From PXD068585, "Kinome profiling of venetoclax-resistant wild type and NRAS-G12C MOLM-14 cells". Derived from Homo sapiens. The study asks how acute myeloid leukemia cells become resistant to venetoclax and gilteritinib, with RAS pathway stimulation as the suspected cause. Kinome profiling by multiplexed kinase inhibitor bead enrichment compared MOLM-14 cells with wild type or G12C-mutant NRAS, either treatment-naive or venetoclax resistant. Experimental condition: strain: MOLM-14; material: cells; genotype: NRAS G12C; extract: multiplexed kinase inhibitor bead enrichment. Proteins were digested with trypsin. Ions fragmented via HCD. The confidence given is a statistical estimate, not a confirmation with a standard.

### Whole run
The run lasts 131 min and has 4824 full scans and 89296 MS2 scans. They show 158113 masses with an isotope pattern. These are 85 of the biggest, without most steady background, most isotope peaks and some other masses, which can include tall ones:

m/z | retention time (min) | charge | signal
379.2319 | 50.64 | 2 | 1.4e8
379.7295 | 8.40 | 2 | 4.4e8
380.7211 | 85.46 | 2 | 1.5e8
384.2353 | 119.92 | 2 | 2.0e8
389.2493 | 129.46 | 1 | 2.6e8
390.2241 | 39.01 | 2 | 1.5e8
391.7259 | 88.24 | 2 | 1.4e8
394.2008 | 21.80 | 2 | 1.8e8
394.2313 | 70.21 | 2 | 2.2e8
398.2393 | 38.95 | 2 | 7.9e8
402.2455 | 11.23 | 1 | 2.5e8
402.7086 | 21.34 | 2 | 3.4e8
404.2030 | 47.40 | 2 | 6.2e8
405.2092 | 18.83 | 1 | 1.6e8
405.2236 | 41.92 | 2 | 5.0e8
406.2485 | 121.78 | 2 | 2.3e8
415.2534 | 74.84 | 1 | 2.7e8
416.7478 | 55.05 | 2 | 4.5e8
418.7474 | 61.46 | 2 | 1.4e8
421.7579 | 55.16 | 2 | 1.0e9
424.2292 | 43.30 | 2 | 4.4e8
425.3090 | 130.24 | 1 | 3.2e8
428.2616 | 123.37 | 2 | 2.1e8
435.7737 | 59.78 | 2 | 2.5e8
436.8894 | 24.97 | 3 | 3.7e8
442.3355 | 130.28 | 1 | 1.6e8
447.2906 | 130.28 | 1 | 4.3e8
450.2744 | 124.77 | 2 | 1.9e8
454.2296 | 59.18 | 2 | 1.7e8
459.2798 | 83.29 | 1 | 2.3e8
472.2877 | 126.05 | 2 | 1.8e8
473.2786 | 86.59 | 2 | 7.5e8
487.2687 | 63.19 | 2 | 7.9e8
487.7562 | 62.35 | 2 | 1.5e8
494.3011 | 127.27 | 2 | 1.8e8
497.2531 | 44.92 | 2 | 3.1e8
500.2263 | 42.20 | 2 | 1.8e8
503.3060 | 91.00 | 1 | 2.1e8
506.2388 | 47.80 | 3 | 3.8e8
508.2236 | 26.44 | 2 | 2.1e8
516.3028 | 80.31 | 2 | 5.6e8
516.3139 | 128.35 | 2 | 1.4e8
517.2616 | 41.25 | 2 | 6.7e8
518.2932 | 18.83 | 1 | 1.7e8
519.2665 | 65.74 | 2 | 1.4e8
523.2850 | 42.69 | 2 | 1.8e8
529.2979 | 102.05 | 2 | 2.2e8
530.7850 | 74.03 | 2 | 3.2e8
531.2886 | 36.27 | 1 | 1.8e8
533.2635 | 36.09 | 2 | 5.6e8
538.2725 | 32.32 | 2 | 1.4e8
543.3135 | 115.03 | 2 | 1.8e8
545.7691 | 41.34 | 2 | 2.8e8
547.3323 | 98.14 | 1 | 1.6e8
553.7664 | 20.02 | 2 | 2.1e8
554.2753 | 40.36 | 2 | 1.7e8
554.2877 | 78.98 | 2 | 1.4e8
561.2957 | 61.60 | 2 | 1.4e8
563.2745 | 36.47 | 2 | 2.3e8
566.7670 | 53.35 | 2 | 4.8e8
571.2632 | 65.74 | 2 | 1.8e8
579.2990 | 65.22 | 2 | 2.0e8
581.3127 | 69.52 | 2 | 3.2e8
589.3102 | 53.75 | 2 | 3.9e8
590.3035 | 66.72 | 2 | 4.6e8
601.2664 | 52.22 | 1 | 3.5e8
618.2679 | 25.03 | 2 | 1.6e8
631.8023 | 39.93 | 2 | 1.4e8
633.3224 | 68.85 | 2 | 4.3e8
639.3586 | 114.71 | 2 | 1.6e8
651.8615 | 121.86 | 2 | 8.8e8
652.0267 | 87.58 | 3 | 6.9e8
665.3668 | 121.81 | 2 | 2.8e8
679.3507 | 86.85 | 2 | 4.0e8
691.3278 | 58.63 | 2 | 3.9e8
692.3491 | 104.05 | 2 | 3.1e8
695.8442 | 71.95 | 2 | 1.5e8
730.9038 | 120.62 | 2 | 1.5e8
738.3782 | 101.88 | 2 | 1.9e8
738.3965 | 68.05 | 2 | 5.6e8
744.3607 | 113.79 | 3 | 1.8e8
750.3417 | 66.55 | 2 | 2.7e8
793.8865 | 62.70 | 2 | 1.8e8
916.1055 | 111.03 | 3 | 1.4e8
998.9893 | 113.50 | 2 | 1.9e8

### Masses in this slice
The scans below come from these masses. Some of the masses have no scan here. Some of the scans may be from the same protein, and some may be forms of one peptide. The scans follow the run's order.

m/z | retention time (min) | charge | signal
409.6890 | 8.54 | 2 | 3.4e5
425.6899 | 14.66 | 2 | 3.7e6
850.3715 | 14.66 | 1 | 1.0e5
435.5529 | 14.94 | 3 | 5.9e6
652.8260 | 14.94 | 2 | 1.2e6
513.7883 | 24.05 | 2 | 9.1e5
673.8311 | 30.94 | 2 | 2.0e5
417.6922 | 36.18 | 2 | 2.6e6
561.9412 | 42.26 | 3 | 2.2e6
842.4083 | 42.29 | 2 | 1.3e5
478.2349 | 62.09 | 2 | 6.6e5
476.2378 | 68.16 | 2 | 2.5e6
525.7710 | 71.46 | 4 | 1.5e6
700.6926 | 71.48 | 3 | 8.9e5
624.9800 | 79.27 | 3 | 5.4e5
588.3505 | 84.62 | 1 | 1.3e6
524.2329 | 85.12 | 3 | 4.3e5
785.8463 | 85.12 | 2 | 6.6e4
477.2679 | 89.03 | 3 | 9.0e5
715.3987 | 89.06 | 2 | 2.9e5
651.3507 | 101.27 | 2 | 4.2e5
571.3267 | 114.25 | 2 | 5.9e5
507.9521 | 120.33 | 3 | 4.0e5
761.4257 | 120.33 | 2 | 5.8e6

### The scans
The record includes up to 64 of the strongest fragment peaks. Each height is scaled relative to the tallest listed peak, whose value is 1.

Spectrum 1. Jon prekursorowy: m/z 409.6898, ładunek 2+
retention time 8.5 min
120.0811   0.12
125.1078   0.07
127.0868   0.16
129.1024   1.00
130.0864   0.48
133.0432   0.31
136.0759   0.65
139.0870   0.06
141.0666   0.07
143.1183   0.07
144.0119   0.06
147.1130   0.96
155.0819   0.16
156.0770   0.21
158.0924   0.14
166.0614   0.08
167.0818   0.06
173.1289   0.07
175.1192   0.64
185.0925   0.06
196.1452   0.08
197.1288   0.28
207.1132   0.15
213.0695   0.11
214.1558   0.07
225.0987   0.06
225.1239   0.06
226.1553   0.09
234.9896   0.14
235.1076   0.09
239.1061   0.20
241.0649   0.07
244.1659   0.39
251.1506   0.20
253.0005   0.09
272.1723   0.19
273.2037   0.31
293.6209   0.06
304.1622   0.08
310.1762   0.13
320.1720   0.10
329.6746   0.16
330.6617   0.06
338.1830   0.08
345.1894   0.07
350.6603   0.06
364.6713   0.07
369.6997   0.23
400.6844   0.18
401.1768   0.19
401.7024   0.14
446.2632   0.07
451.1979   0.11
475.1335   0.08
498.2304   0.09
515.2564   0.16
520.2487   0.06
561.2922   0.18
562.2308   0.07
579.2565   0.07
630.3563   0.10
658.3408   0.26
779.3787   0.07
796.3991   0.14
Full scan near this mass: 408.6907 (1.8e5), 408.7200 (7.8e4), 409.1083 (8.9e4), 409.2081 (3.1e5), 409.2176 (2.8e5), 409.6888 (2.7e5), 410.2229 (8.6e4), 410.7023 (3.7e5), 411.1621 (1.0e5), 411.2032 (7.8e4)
Call: C[+57.0215]PDTTPK
Estimated confidence: 98%
Protein: Choline/ethanolamine kinase (CHKB, Q9Y259)
Peak assignments:
147.1130  y1+ +K
244.1659  y2+ +P
446.2632  y4+ +TT
561.2922  y5+ +D
658.3408  y6+ +P
329.6746  y6++
129.1024  y1-H2O+
130.0864  y1-NH3+
226.1553  y2-H2O+
133.0432  a1+
400.6844  precursor-H2O++
401.1768  precursor-NH3++

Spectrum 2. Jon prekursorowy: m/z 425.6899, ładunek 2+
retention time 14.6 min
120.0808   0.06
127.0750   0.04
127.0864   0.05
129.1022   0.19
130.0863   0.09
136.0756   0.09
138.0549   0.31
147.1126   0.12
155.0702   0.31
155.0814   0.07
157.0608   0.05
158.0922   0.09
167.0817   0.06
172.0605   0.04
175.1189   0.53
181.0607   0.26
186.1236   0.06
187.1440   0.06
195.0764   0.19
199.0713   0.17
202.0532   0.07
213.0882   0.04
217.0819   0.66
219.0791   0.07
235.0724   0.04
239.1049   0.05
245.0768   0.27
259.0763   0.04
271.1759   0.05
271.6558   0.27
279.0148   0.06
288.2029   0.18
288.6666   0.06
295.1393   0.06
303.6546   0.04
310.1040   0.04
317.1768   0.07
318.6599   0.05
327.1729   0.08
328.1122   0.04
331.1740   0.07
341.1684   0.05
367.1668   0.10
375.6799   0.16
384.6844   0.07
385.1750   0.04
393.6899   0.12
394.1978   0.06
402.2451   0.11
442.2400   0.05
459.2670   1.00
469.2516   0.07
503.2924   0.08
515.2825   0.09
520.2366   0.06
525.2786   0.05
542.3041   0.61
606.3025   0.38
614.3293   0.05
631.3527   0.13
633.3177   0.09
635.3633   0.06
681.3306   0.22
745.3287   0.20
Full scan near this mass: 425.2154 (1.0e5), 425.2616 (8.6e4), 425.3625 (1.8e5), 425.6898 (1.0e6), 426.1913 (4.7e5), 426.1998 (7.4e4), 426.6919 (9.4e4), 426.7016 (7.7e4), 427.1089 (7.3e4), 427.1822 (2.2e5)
Call: DEM[+15.9949]GNLR
Estimated confidence: 99%
Protein: Choline/ethanolamine kinase (CHKB, Q9Y259)
Peak assignments:
175.1189  y1+ +R
288.2029  y2+ +L
402.2451  y3+ +N
459.2670  y4+ +G
606.3025  y5+ +M[+15.9949]
303.6546  y5++
245.0768  b2+ +DE
158.0922  y1-NH3+
271.1759  y2-NH3+
442.2400  y4-NH3+
542.3041  y5-CH4SO+
271.6558  y5-CH4SO++
295.1393  y5-NH3++
328.1122  b3-CH4SO+
217.0819  a2+
393.6899  precursor-CH4SO++

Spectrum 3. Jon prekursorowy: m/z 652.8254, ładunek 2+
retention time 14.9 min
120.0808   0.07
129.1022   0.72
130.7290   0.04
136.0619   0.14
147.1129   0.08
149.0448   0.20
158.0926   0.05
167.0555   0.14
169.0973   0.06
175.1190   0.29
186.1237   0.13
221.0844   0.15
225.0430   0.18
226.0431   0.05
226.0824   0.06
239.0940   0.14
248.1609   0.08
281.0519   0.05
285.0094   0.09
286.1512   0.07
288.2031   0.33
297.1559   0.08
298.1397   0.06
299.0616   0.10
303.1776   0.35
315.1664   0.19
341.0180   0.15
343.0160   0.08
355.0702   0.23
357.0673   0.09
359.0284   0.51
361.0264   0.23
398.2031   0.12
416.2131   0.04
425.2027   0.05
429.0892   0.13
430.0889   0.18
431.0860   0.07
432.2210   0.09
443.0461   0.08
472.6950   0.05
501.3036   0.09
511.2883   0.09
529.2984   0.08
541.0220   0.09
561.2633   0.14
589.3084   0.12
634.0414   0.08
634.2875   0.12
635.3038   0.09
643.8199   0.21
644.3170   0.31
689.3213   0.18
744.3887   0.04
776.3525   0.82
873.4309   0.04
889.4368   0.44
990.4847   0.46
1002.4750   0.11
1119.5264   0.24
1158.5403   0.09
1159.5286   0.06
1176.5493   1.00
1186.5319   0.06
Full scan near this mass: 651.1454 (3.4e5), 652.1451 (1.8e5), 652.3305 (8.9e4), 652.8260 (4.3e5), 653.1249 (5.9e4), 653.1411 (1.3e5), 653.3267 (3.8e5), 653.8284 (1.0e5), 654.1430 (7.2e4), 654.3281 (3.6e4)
Call: KGETLSQEEQR
Estimated confidence: 99%
Protein: Choline/ethanolamine kinase (CHKB, Q9Y259)
Peak assignments:
175.1190  y1+ +R
303.1776  y2+ +Q
432.2210  y3+ +E
561.2633  y4+ +E
689.3213  y5+ +Q
776.3525  y6+ +S
889.4368  y7+ +L
990.4847  y8+ +T
1119.5264  y9+ +E
1176.5493  y10+ +G
186.1237  b2+ +KG
315.1664  b3+ +E
416.2131  b4+ +T
529.2984  b5+ +L
744.3887  b7+ +SQ
873.4309  b8+ +E
1002.4750  b9+ +E
158.0926  y1-NH3+
286.1512  y2-NH3+
1158.5403  y10-H2O+
1159.5286  y10-NH3+
169.0973  b2-NH3+
297.1559  b3-H2O+
298.1397  b3-NH3+
398.2031  b4-H2O+
511.2883  b5-H2O+
501.3036  a5+
643.8199  precursor-H2O++
644.3170  precursor-NH3++

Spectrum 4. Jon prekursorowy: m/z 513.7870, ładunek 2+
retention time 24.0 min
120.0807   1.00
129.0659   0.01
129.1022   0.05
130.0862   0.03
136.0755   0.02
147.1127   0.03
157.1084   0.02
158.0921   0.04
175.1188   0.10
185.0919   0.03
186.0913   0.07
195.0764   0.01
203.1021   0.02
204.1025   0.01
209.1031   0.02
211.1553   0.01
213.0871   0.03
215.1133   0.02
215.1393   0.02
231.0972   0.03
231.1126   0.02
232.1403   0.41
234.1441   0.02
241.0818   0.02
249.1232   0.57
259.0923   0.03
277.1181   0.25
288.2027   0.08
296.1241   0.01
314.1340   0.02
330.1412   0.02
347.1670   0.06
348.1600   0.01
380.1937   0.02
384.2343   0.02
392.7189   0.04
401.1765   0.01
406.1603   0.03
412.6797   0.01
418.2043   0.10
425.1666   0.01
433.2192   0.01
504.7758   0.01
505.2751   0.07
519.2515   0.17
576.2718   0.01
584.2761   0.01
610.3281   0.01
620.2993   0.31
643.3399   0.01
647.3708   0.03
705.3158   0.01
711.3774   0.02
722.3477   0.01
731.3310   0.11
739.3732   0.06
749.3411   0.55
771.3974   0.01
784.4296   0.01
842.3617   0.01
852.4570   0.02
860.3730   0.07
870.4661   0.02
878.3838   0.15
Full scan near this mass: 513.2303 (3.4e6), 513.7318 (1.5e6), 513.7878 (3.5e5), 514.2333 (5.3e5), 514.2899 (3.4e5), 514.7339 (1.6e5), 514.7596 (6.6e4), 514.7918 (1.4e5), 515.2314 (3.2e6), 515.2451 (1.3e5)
Call: RVQPEELR
Estimated confidence: 99%
Protein: Choline/ethanolamine kinase (CHKB, Q9Y259)
Peak assignments:
175.1188  y1+ +R
288.2027  y2+ +L
643.3399  y5+ +PEE
771.3974  y6+ +Q
870.4661  y7+ +V
384.2343  b3+ +RVQ
610.3281  b5+ +PE
739.3732  b6+ +E
852.4570  b7+ +L
157.1084  y1-H2O+
158.0921  y1-NH3+
232.1403  b4-H2O++
722.3477  b6-NH3+
711.3774  a6+
505.2751  precursor-NH3++
Probable second peptide in the scan: FEETTADGR (2+, m/z 513.23): b2+ 277.1181, y3+ 347.1670, b3+ 406.1603, y4+ 418.2043, y5+ 519.2515, y6+ 620.2993, y7+ 749.3411, y8+ 878.3838

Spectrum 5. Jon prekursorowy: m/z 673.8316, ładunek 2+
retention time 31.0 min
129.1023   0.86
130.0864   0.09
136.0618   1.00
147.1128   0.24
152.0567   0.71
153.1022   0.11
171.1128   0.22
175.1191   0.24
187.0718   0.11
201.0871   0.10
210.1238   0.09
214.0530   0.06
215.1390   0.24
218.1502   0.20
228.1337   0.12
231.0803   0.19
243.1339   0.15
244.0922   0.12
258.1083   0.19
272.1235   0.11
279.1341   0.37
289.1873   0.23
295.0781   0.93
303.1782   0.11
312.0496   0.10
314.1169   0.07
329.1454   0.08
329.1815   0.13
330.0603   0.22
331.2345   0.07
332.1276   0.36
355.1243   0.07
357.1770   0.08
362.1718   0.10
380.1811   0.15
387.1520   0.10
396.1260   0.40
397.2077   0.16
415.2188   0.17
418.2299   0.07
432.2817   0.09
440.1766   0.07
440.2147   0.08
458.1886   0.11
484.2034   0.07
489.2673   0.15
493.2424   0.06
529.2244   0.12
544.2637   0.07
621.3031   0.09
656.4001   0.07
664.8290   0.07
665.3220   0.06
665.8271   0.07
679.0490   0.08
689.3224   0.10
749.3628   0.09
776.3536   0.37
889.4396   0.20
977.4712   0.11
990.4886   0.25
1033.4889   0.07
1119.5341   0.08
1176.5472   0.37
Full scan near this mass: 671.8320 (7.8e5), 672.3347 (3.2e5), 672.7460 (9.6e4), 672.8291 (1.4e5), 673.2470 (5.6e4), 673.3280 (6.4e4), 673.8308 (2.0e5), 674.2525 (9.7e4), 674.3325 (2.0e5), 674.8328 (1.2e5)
Compared with scan 3, the neutral mass is about 42.01 Da heavier. Shared peaks include that scan's y1+, y2+, y5+, y6+, y7+, y8+, y9+ and y10+. Moved by the same mass: scan 3's b2+ to 228.1337, b3+ to 357.1770.
Call: [+42.0106]-KGETLSQEEQR
Estimated confidence: 90%
Protein: Choline/ethanolamine kinase (CHKB, Q9Y259)
Peak assignments:
175.1191  y1+ +R
303.1782  y2+ +Q
689.3224  y5+ +QEE
776.3536  y6+ +S
889.4396  y7+ +L
990.4886  y8+ +T
1119.5341  y9+ +E
1176.5472  y10+ +G
171.1128  b1+ +[+42.0106]-K
228.1337  b2+ +G
357.1770  b3+ +E
210.1238  b2-H2O+
440.2147  b4-H2O+
329.1815  a3+
664.8290  precursor-H2O++
665.3220  precursor-NH3++
387.1520  int QEE
665.8271  precursor-NH3++ 13C

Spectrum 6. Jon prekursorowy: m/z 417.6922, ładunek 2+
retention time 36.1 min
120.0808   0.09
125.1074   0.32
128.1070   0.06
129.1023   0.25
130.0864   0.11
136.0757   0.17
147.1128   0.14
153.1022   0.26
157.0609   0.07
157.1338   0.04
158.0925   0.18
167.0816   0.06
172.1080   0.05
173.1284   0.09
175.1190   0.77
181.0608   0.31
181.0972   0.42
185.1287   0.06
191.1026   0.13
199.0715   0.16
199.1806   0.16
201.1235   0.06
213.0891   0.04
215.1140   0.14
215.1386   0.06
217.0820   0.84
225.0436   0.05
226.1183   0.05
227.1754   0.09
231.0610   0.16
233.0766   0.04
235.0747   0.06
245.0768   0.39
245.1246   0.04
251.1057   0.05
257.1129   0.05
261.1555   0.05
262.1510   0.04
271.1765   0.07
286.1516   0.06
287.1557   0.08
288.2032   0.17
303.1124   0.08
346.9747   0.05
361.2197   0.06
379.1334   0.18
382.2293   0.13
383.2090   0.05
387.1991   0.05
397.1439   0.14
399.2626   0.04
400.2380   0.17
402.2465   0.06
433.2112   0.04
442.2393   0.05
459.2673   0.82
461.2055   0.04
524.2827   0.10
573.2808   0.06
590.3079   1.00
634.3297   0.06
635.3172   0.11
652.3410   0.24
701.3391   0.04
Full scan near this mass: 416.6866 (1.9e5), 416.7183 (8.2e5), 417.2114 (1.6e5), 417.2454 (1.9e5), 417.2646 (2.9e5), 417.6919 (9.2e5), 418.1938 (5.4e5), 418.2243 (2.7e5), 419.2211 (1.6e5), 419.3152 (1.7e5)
Relative to scan 2, the neutral mass is about 16.00 Da lighter. The peaks in common include that scan's b2+, y1+, y2+, y3+ and y4+. Shifted by that mass: scan 2's y5+ to 590.3079.
Call: DEMGNLR
Estimated confidence: 98%
Protein: Choline/ethanolamine kinase (CHKB, Q9Y259)
Peak assignments:
175.1190  y1+ +R
288.2032  y2+ +L
402.2465  y3+ +N
459.2673  y4+ +G
590.3079  y5+ +M
245.0768  b2+ +DE
158.0925  y1-NH3+
271.1765  y2-NH3+
442.2393  y4-NH3+
573.2808  y5-NH3+
701.3391  y6-H2O+
217.0820  a2+
303.1124  int MGN

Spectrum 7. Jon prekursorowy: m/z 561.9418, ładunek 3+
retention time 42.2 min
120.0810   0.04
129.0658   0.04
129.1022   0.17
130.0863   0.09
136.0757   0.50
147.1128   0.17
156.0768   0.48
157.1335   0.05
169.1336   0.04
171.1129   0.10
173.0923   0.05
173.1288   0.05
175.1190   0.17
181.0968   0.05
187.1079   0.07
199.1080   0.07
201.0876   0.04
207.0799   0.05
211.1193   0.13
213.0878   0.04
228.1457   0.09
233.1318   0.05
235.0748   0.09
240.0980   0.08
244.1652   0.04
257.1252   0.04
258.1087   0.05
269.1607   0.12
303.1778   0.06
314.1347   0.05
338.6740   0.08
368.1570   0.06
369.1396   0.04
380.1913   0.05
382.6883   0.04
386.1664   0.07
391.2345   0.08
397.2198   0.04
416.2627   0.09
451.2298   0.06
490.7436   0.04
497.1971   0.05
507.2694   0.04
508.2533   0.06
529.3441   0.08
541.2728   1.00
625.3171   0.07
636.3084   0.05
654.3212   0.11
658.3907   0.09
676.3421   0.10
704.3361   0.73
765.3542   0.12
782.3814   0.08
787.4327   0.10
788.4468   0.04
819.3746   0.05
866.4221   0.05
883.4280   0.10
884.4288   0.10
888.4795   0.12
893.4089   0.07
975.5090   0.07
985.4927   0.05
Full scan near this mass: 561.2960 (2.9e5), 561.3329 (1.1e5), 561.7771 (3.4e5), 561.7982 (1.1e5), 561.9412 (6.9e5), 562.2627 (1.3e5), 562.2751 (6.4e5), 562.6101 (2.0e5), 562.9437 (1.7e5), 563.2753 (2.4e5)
Call: ARPTDYPTQEQQLH
Estimated confidence: 99%
Protein: Choline/ethanolamine kinase (CHKB, Q9Y259)
Peak assignments:
156.0768  y1+ +H
269.1607  y2+ +L
397.2198  y3+ +Q
654.3212  y5+ +EQ
782.3814  y6+ +Q
883.4280  y7+ +T
490.7436  y8++ +P
228.1457  b2+ +AR
541.2728  b5+ +PTD
704.3361  b6+ +Y
380.1913  y3-NH3+
507.2694  y4-H2O+
508.2533  y4-NH3+
636.3084  y5-H2O+
765.3542  y6-NH3+
382.6883  y6-H2O++
211.1193  b2-NH3+
884.4288  b8-H2O+
676.3421  a6+
171.1129  int PT-CO
181.0968  int PT-H2O
199.1080  int PT
240.0980  int QE-H2O
257.1252  int QQ
258.1087  int QE
314.1347  int PTD
368.1570  int QEQ-H2O
386.1664  int QEQ
136.0757  immonium Y

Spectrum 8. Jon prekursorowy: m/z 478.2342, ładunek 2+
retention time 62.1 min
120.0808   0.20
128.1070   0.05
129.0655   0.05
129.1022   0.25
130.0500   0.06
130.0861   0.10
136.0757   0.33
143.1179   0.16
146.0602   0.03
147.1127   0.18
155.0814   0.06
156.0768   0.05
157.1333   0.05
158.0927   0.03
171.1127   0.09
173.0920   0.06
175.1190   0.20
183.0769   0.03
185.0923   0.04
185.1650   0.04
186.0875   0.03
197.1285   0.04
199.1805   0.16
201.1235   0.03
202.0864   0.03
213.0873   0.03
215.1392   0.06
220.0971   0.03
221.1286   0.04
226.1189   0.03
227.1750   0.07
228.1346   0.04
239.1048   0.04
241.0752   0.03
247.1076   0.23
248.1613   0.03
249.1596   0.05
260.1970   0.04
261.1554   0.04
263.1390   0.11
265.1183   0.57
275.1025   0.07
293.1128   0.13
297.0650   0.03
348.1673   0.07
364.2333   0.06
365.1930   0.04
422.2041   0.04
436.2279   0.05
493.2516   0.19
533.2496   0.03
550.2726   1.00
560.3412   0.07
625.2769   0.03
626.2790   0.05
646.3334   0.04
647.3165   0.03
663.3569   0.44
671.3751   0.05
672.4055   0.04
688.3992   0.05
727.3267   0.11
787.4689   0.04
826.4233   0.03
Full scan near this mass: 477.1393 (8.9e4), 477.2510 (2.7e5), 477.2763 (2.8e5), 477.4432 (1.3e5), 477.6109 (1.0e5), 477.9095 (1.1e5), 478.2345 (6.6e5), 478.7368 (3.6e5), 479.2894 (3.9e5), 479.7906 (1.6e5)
Call: EYLGGAW[+3.9949]R
Estimated confidence: 90%
Protein: Choline/ethanolamine kinase (CHKB, Q9Y259)
Peak assignments:
175.1190  y1+ +R
365.1930  y2+ +W[+3.9949]
436.2279  y3+ +A
493.2516  y4+ +G
550.2726  y5+ +G
663.3569  y6+ +L
826.4233  y7+ +Y
293.1128  b2+ +EY
158.0927  y1-NH3+
348.1673  y2-NH3+
533.2496  y5-NH3+
646.3334  y6-NH3+
275.1025  b2-H2O+
265.1183  a2+
129.0655  int GA
143.1179  int LG-CO
171.1127  int LG
186.0875  int GGA
228.1346  int LGG
136.0757  immonium Y

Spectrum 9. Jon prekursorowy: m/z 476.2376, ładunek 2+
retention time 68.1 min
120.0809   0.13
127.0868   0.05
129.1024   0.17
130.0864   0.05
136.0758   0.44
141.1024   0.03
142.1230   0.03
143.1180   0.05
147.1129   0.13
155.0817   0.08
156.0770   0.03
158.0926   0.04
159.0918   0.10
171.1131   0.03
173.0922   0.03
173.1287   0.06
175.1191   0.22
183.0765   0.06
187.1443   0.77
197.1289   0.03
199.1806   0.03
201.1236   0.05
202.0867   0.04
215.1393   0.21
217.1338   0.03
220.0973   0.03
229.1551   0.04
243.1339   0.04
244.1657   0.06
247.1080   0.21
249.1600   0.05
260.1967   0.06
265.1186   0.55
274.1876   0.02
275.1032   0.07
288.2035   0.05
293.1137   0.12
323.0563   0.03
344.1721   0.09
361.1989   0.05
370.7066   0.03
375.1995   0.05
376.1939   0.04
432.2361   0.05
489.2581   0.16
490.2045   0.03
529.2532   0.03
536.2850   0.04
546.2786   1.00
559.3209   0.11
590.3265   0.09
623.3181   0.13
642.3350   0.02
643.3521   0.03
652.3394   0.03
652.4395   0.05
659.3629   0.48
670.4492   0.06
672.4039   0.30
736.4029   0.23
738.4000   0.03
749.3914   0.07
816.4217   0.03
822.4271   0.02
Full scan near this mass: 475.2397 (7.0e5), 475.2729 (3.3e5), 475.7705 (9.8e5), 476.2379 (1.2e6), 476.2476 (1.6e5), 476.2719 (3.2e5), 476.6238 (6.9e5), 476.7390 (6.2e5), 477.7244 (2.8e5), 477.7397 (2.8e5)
Relative to scan 8, this peptide measures about 3.99 Da lighter. The peaks in common include scan 8's b2+ and y1+. Moved by the same mass: scan 8's y2+ to 361.1989, y3+ to 432.2361, y4+ to 489.2581, y5+ to 546.2786, y6+ to 659.3629.
Call: EYLGGAWR
Estimated confidence: 99%
Protein: Choline/ethanolamine kinase (CHKB, Q9Y259)
Peak assignments:
175.1191  y1+ +R
361.1989  y2+ +W
432.2361  y3+ +A
489.2581  y4+ +G
546.2786  y5+ +G
659.3629  y6+ +L
822.4271  y7+ +Y
293.1137  b2+ +EY
158.0926  y1-NH3+
344.1721  y2-NH3+
529.2532  y5-NH3+
642.3350  y6-NH3+
275.1032  b2-H2O+
265.1186  a2+
143.1180  int LG-CO
171.1131  int LG
136.0758  immonium Y
159.0918  immonium W

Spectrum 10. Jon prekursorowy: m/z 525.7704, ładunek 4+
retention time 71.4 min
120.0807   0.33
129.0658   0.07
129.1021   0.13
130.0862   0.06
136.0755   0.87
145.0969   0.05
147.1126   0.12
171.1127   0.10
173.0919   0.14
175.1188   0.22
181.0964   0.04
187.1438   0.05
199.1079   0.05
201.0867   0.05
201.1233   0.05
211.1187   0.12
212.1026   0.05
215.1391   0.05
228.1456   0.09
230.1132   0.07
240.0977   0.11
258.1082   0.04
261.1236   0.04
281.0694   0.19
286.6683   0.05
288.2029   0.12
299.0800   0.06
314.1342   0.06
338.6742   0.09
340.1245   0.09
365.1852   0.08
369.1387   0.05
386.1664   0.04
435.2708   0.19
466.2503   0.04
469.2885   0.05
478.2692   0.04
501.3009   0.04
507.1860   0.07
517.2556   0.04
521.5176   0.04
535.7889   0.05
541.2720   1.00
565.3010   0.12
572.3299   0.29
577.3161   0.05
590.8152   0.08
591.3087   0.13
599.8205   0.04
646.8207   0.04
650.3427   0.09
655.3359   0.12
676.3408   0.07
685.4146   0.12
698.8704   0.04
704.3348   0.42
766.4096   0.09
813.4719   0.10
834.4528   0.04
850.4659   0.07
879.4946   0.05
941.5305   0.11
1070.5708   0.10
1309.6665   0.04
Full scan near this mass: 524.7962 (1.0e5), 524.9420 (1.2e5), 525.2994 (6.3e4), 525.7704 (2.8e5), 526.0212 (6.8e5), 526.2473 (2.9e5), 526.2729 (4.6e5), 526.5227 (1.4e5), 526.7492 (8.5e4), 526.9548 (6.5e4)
Compared with scan 7, this peptide measures about 416.25 Da heavier. Recurring here: scan 7's b2+, b5+ and b6+. Moved by the same mass, divided by the ion's charge: that scan's y1+ to 572.3299 (y4+ here), y2+ to 685.4146 (y5+ here), y3+ to 813.4719 (y6+ here), y5+ to 1070.5708 (y8+ here), y8++ to 698.8704 (y11++ here).
Call: ARPTDYPTQEQQLHFIR
Estimated confidence: 99%
Protein: Choline/ethanolamine kinase (CHKB, Q9Y259)
Peak assignments:
175.1188  y1+ +R
288.2029  y2+ +I
435.2708  y3+ +F
572.3299  y4+ +H
286.6683  y4++
685.4146  y5+ +L
813.4719  y6+ +Q
941.5305  y7+ +Q
1070.5708  y8+ +E
535.7889  y8++
599.8205  y9++ +Q
650.3427  y10++ +T
698.8704  y11++ +P
466.2503  y11+++
228.1456  b2+ +AR
541.2720  b5+ +PTD
704.3348  b6+ +Y
590.8152  y9-H2O++
591.3087  y9-NH3++
211.1187  b2-NH3+
676.3408  a6+
521.5176  precursor-NH3++++
171.1127  int PT-CO
181.0964  int PT-H2O
199.1079  int PT
212.1026  int TQ-H2O
230.1132  int TQ
240.0977  int QE-H2O
258.1082  int QE
261.1236  int YP
314.1342  int PTD
386.1664  int QEQ
120.0807  immonium F
136.0755  immonium Y

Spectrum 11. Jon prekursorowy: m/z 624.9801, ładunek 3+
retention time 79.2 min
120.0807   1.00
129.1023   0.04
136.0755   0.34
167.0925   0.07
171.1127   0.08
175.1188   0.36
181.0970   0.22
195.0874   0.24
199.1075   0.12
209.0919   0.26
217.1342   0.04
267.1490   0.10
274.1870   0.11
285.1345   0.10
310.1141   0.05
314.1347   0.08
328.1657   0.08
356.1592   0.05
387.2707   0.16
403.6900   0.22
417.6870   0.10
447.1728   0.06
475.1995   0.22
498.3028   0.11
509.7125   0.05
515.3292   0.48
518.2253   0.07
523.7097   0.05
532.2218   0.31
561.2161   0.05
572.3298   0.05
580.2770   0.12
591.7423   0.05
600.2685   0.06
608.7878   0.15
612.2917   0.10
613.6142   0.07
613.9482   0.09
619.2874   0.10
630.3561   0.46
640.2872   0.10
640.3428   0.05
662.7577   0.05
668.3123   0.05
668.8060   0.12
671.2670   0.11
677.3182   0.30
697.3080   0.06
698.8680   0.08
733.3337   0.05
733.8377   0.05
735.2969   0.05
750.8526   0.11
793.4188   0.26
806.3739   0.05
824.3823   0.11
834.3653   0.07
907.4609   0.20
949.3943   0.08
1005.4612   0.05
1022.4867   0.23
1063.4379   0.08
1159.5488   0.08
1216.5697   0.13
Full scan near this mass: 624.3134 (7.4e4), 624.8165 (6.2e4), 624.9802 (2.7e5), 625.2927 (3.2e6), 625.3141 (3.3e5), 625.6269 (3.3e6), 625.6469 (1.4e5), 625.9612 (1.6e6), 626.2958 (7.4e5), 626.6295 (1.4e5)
Call: PTDYPTQEQQLHFIR
Estimated confidence: 45%
Protein: Choline/ethanolamine kinase (CHKB, Q9Y259), if the peptide is right
Peak assignments:
175.1188  y1+ +R
572.3298  y4+ +HFI
698.8680  y11++
199.1075  b2+ +PT
314.1347  b3+ +D
181.0970  b2-H2O+
171.1127  a2+
120.0807  immonium F
136.0755  immonium Y

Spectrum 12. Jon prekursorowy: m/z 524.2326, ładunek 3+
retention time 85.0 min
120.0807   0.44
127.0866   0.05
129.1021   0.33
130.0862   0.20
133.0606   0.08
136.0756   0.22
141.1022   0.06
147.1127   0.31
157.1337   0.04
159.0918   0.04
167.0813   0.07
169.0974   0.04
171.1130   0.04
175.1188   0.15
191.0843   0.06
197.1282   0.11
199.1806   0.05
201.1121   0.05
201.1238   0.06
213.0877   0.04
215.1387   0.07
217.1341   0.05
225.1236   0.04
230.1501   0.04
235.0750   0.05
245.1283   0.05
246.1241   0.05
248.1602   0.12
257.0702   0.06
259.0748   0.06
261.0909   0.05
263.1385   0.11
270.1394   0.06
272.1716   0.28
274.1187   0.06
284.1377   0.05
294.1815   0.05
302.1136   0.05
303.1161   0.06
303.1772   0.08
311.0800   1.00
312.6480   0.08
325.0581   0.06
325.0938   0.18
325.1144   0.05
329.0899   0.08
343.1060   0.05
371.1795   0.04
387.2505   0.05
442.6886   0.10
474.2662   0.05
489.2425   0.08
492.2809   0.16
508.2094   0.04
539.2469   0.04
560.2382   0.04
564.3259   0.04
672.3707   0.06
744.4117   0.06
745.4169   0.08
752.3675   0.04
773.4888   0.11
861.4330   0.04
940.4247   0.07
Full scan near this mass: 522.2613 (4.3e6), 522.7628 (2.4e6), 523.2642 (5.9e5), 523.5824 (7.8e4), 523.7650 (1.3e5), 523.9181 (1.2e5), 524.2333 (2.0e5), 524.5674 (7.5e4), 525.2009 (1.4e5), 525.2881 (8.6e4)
Call: M[+15.9949]AQFHGMEMPFTK
Estimated confidence: 95%
Protein: Choline/ethanolamine kinase (CHKB, Q9Y259)
Peak assignments:
147.1127  y1+ +K
248.1602  y2+ +T
492.2809  y4+ +PF
752.3675  y6+ +EM
940.4247  y8+ +GM
539.2469  y9++ +H
129.1021  y1-H2O+
130.0862  y1-NH3+
230.1501  y2-H2O+
474.2662  y4-H2O+
191.0843  a2+
120.0807  immonium F

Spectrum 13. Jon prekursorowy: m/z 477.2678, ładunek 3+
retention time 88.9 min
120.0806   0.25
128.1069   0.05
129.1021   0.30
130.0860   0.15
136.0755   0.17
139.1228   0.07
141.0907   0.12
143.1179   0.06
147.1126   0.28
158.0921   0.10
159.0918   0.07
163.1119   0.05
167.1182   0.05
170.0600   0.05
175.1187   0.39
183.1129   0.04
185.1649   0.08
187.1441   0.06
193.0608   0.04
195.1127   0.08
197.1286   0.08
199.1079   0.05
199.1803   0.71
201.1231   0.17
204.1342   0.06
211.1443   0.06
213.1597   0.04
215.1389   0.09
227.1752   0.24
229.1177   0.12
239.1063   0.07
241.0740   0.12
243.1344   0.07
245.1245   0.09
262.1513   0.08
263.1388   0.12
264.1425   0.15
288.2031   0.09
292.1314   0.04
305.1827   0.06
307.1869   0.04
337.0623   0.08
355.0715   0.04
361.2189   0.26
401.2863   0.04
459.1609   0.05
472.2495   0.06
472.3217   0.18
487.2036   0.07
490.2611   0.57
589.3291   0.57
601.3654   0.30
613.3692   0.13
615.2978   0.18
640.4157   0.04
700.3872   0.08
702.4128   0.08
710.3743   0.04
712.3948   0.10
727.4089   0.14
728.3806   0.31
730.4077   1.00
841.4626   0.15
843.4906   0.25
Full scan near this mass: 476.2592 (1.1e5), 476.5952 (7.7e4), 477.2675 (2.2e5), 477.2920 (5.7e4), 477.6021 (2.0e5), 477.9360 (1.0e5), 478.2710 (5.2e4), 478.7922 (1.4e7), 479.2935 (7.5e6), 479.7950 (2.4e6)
Call: KLEEDLLVEVSR
Estimated confidence: 99%
Protein: Choline/ethanolamine kinase (CHKB, Q9Y259)
Peak assignments:
175.1187  y1+ +R
262.1513  y2+ +S
361.2189  y3+ +V
490.2611  y4+ +E
589.3291  y5+ +V
702.4128  y6+ +L
615.2978  b5+
728.3806  b6+ +L
841.4626  b7+ +L
158.0921  y1-NH3+
245.1245  y2-NH3+
472.2495  y4-H2O+
710.3743  b6-H2O+
700.3872  a6+
487.2036  int LEED

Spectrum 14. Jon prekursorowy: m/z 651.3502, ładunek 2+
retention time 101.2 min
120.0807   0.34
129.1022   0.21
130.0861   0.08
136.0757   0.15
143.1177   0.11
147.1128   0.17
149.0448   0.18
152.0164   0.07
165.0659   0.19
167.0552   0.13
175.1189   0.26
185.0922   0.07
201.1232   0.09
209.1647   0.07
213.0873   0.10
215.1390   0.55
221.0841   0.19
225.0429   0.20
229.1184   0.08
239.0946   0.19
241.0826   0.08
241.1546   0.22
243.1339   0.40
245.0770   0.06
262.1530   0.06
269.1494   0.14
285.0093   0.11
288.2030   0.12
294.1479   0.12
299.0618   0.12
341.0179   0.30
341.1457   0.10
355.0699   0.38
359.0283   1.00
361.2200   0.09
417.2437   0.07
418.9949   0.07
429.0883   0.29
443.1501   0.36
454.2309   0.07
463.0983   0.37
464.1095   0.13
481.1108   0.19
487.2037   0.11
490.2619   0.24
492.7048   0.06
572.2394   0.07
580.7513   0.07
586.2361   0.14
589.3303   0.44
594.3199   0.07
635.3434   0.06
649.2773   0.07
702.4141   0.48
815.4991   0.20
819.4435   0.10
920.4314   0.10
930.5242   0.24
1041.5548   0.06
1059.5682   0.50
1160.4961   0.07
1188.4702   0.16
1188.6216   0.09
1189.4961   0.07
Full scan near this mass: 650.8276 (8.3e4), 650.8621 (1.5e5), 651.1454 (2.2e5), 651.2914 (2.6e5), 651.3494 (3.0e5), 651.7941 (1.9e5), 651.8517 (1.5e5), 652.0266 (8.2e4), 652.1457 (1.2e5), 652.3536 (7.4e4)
Relative to scan 13, the neutral mass is about 128.10 Da lighter. Shared peaks include scan 13's y1+, y2+, y3+, y4+, y5+ and y6+. Moved by the same mass: scan 13's b5+ to 487.2037 (b4+ here).
Call: LEEDLLVEVSR
Estimated confidence: 99%
Protein: Choline/ethanolamine kinase (CHKB, Q9Y259)
Peak assignments:
175.1189  y1+ +R
262.1530  y2+ +S
361.2200  y3+ +V
490.2619  y4+ +E
589.3303  y5+ +V
702.4141  y6+ +L
815.4991  y7+ +L
930.5242  y8+ +D
1059.5682  y9+ +E
1188.6216  y10+ +E
243.1339  b2+ +LE
487.2037  b4+ +ED
1041.5548  y9-H2O+
215.1390  a2+

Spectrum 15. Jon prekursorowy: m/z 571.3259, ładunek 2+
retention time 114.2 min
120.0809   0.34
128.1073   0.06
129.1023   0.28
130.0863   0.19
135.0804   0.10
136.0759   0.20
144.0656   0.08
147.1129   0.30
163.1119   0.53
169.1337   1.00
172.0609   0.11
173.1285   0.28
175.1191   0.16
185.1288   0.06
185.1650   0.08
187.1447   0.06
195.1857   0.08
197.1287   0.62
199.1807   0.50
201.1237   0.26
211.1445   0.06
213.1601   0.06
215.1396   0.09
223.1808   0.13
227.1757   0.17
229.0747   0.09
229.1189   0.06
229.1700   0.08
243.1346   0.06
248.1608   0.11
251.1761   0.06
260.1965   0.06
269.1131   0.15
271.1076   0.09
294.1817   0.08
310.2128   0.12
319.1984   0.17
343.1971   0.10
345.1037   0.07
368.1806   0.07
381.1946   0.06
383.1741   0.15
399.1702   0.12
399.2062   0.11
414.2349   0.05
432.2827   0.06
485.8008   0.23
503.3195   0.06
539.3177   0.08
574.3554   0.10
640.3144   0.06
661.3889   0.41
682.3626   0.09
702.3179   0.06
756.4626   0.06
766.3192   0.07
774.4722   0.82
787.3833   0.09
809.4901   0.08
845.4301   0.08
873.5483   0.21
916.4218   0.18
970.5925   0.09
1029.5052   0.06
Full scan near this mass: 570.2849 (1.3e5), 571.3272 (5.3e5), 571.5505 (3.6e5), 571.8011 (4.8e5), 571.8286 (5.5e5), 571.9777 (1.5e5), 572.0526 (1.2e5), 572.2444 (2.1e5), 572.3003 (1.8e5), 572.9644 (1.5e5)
Call: [+42.0106]-EPVLSAAIATK
Estimated confidence: 90%
Protein: Choline/ethanolamine kinase (CHKB, Q9Y259)
Peak assignments:
147.1129  y1+ +K
248.1608  y2+ +T
319.1984  y3+ +A
432.2827  y4+ +I
503.3195  y5+ +A
574.3554  y6+ +A
661.3889  y7+ +S
774.4722  y8+ +L
873.5483  y9+ +V
970.5925  y10+ +P
485.8008  y10++
172.0609  b1+ +[+42.0106]-E
269.1131  b2+ +P
368.1806  b3+ +V
129.1023  y1-H2O+
130.0863  y1-NH3+
756.4626  y8-H2O+
144.0656  a1+
310.2128  int PVL
343.1971  int LSAA
539.3177  int PVLSAA

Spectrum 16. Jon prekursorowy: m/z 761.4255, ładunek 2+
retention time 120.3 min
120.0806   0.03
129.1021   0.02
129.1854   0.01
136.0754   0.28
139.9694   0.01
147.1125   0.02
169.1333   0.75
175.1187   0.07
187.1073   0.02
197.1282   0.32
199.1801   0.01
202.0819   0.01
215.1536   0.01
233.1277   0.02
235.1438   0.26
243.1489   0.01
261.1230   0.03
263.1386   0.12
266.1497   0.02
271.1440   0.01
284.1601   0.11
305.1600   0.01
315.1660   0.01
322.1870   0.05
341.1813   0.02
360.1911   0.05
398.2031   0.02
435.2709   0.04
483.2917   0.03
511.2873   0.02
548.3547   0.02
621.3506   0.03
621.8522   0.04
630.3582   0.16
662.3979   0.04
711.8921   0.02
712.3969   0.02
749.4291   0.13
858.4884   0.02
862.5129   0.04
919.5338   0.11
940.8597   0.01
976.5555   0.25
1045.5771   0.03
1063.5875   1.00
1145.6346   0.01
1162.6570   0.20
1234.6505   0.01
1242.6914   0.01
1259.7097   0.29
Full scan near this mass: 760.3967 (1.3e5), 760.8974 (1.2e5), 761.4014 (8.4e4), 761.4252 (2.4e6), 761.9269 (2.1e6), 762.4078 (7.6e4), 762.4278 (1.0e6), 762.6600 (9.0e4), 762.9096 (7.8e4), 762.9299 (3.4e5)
Call: VYPVSGGLSNLLFR
Estimated confidence: 99%
Protein: Choline/ethanolamine kinase (CHKB, Q9Y259)
Peak assignments:
175.1187  y1+ +R
322.1870  y2+ +F
435.2709  y3+ +L
548.3547  y4+ +L
662.3979  y5+ +N
749.4291  y6+ +S
862.5129  y7+ +L
919.5338  y8+ +G
976.5555  y9+ +G
1063.5875  y10+ +S
1162.6570  y11+ +V
1259.7097  y12+ +P
630.3582  y12++
711.8921  y13++ +Y
263.1386  b2+ +VY
360.1911  b3+ +P
305.1600  y2-NH3+
1045.5771  y10-H2O+
1145.6346  y11-NH3+
1242.6914  y12-NH3+
621.3506  y12-H2O++
235.1438  a2+
169.1333  int PV-CO
187.1073  int VS
197.1282  int PV
202.0819  int SN
233.1277  int YP-CO
261.1230  int YP
266.1497  int PVS-H2O
284.1601  int PVS
315.1660  int LSN
341.1813  int PVSG
398.2031  int PVSGG
511.2873  int PVSGGL
120.0806  immonium F
136.0754  immonium Y
621.8522  y12-H2O++ 13C
712.3969  y13++ 13C

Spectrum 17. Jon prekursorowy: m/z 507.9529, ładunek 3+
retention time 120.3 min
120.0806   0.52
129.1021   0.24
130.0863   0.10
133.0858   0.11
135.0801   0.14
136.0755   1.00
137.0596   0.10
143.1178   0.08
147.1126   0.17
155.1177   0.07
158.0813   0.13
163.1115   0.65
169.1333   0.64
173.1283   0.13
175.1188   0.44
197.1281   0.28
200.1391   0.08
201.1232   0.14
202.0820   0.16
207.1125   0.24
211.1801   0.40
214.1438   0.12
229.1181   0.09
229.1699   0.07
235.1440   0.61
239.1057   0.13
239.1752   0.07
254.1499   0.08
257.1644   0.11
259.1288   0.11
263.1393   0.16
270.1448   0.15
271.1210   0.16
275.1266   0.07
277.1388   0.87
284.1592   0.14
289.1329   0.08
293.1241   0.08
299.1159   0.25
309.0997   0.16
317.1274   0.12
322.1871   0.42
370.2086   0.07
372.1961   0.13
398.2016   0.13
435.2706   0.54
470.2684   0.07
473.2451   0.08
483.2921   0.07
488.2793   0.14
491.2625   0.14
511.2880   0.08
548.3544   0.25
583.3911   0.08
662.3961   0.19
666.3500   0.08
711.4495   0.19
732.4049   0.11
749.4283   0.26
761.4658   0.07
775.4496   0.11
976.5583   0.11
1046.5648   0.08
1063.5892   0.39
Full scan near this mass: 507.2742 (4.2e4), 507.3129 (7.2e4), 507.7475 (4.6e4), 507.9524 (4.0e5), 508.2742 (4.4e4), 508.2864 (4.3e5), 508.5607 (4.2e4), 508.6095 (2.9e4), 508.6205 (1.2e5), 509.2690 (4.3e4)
Same neutral mass as scan 16, in a different charge state and at about the same time. Recurring here: that scan's y1+, y2+, y3+, y4+, y5+, y6+, y9+ and y10+.
Call: VYPVSGGLSNLLFR
Estimated confidence: 99%
Protein: Choline/ethanolamine kinase (CHKB, Q9Y259)
Peak assignments:
175.1188  y1+ +R
322.1871  y2+ +F
435.2706  y3+ +L
548.3544  y4+ +L
662.3961  y5+ +N
749.4283  y6+ +S
976.5583  y9+ +GGL
1063.5892  y10+ +S
263.1393  b2+ +VY
732.4049  y6-NH3+
1046.5648  y10-NH3+
235.1440  a2+
202.0820  int SGG
284.1592  int PVS
398.2016  int PVSGG
511.2880  int PVSGGL
120.0806  immonium F
136.0755  immonium Y

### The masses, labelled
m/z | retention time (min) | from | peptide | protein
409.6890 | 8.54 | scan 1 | C[+57.0215]PDTTPK | CHKB
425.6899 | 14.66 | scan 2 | DEM[+15.9949]GNLR | CHKB
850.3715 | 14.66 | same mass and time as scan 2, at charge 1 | DEM[+15.9949]GNLR | CHKB
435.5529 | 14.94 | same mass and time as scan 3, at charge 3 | KGETLSQEEQR | CHKB
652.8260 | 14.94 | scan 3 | KGETLSQEEQR | CHKB
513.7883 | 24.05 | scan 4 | RVQPEELR | CHKB
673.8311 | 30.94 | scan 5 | [+42.0106]-KGETLSQEEQR | CHKB
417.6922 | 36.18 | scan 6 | DEMGNLR | CHKB
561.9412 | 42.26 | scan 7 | ARPTDYPTQEQQLH | CHKB
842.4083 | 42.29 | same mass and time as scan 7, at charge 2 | ARPTDYPTQEQQLH | CHKB
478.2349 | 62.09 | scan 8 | EYLGGAW[+3.9949]R | CHKB
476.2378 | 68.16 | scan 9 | EYLGGAWR | CHKB
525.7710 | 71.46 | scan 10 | ARPTDYPTQEQQLHFIR | CHKB
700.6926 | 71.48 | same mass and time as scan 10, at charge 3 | ARPTDYPTQEQQLHFIR | CHKB
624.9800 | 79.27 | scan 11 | PTDYPTQEQQLHFIR (only a guess) | CHKB, if the peptide is right
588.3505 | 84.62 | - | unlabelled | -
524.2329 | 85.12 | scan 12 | M[+15.9949]AQFHGMEMPFTK | CHKB
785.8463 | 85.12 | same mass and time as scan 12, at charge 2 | M[+15.9949]AQFHGMEMPFTK | CHKB
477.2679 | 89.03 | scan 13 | KLEEDLLVEVSR | CHKB
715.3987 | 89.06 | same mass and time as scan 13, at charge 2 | KLEEDLLVEVSR | CHKB
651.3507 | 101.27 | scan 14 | LEEDLLVEVSR | CHKB
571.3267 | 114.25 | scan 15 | [+42.0106]-EPVLSAAIATK | CHKB
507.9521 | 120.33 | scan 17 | VYPVSGGLSNLLFR | CHKB
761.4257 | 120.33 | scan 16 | VYPVSGGLSNLLFR | CHKB

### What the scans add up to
- Scans 1, 2, 3, 4, 5, 6, 7, 8, 9, 10, 12, 13, 14, 15, 16 and 17: 12 peptides of Choline/ethanolamine kinase (CHKB, Q9Y259). These scans cover residues 28-34, 55-84, 160-183, 220-226, 298-314 and 322-344 of its 395 residues. Scan 11 may belong here too.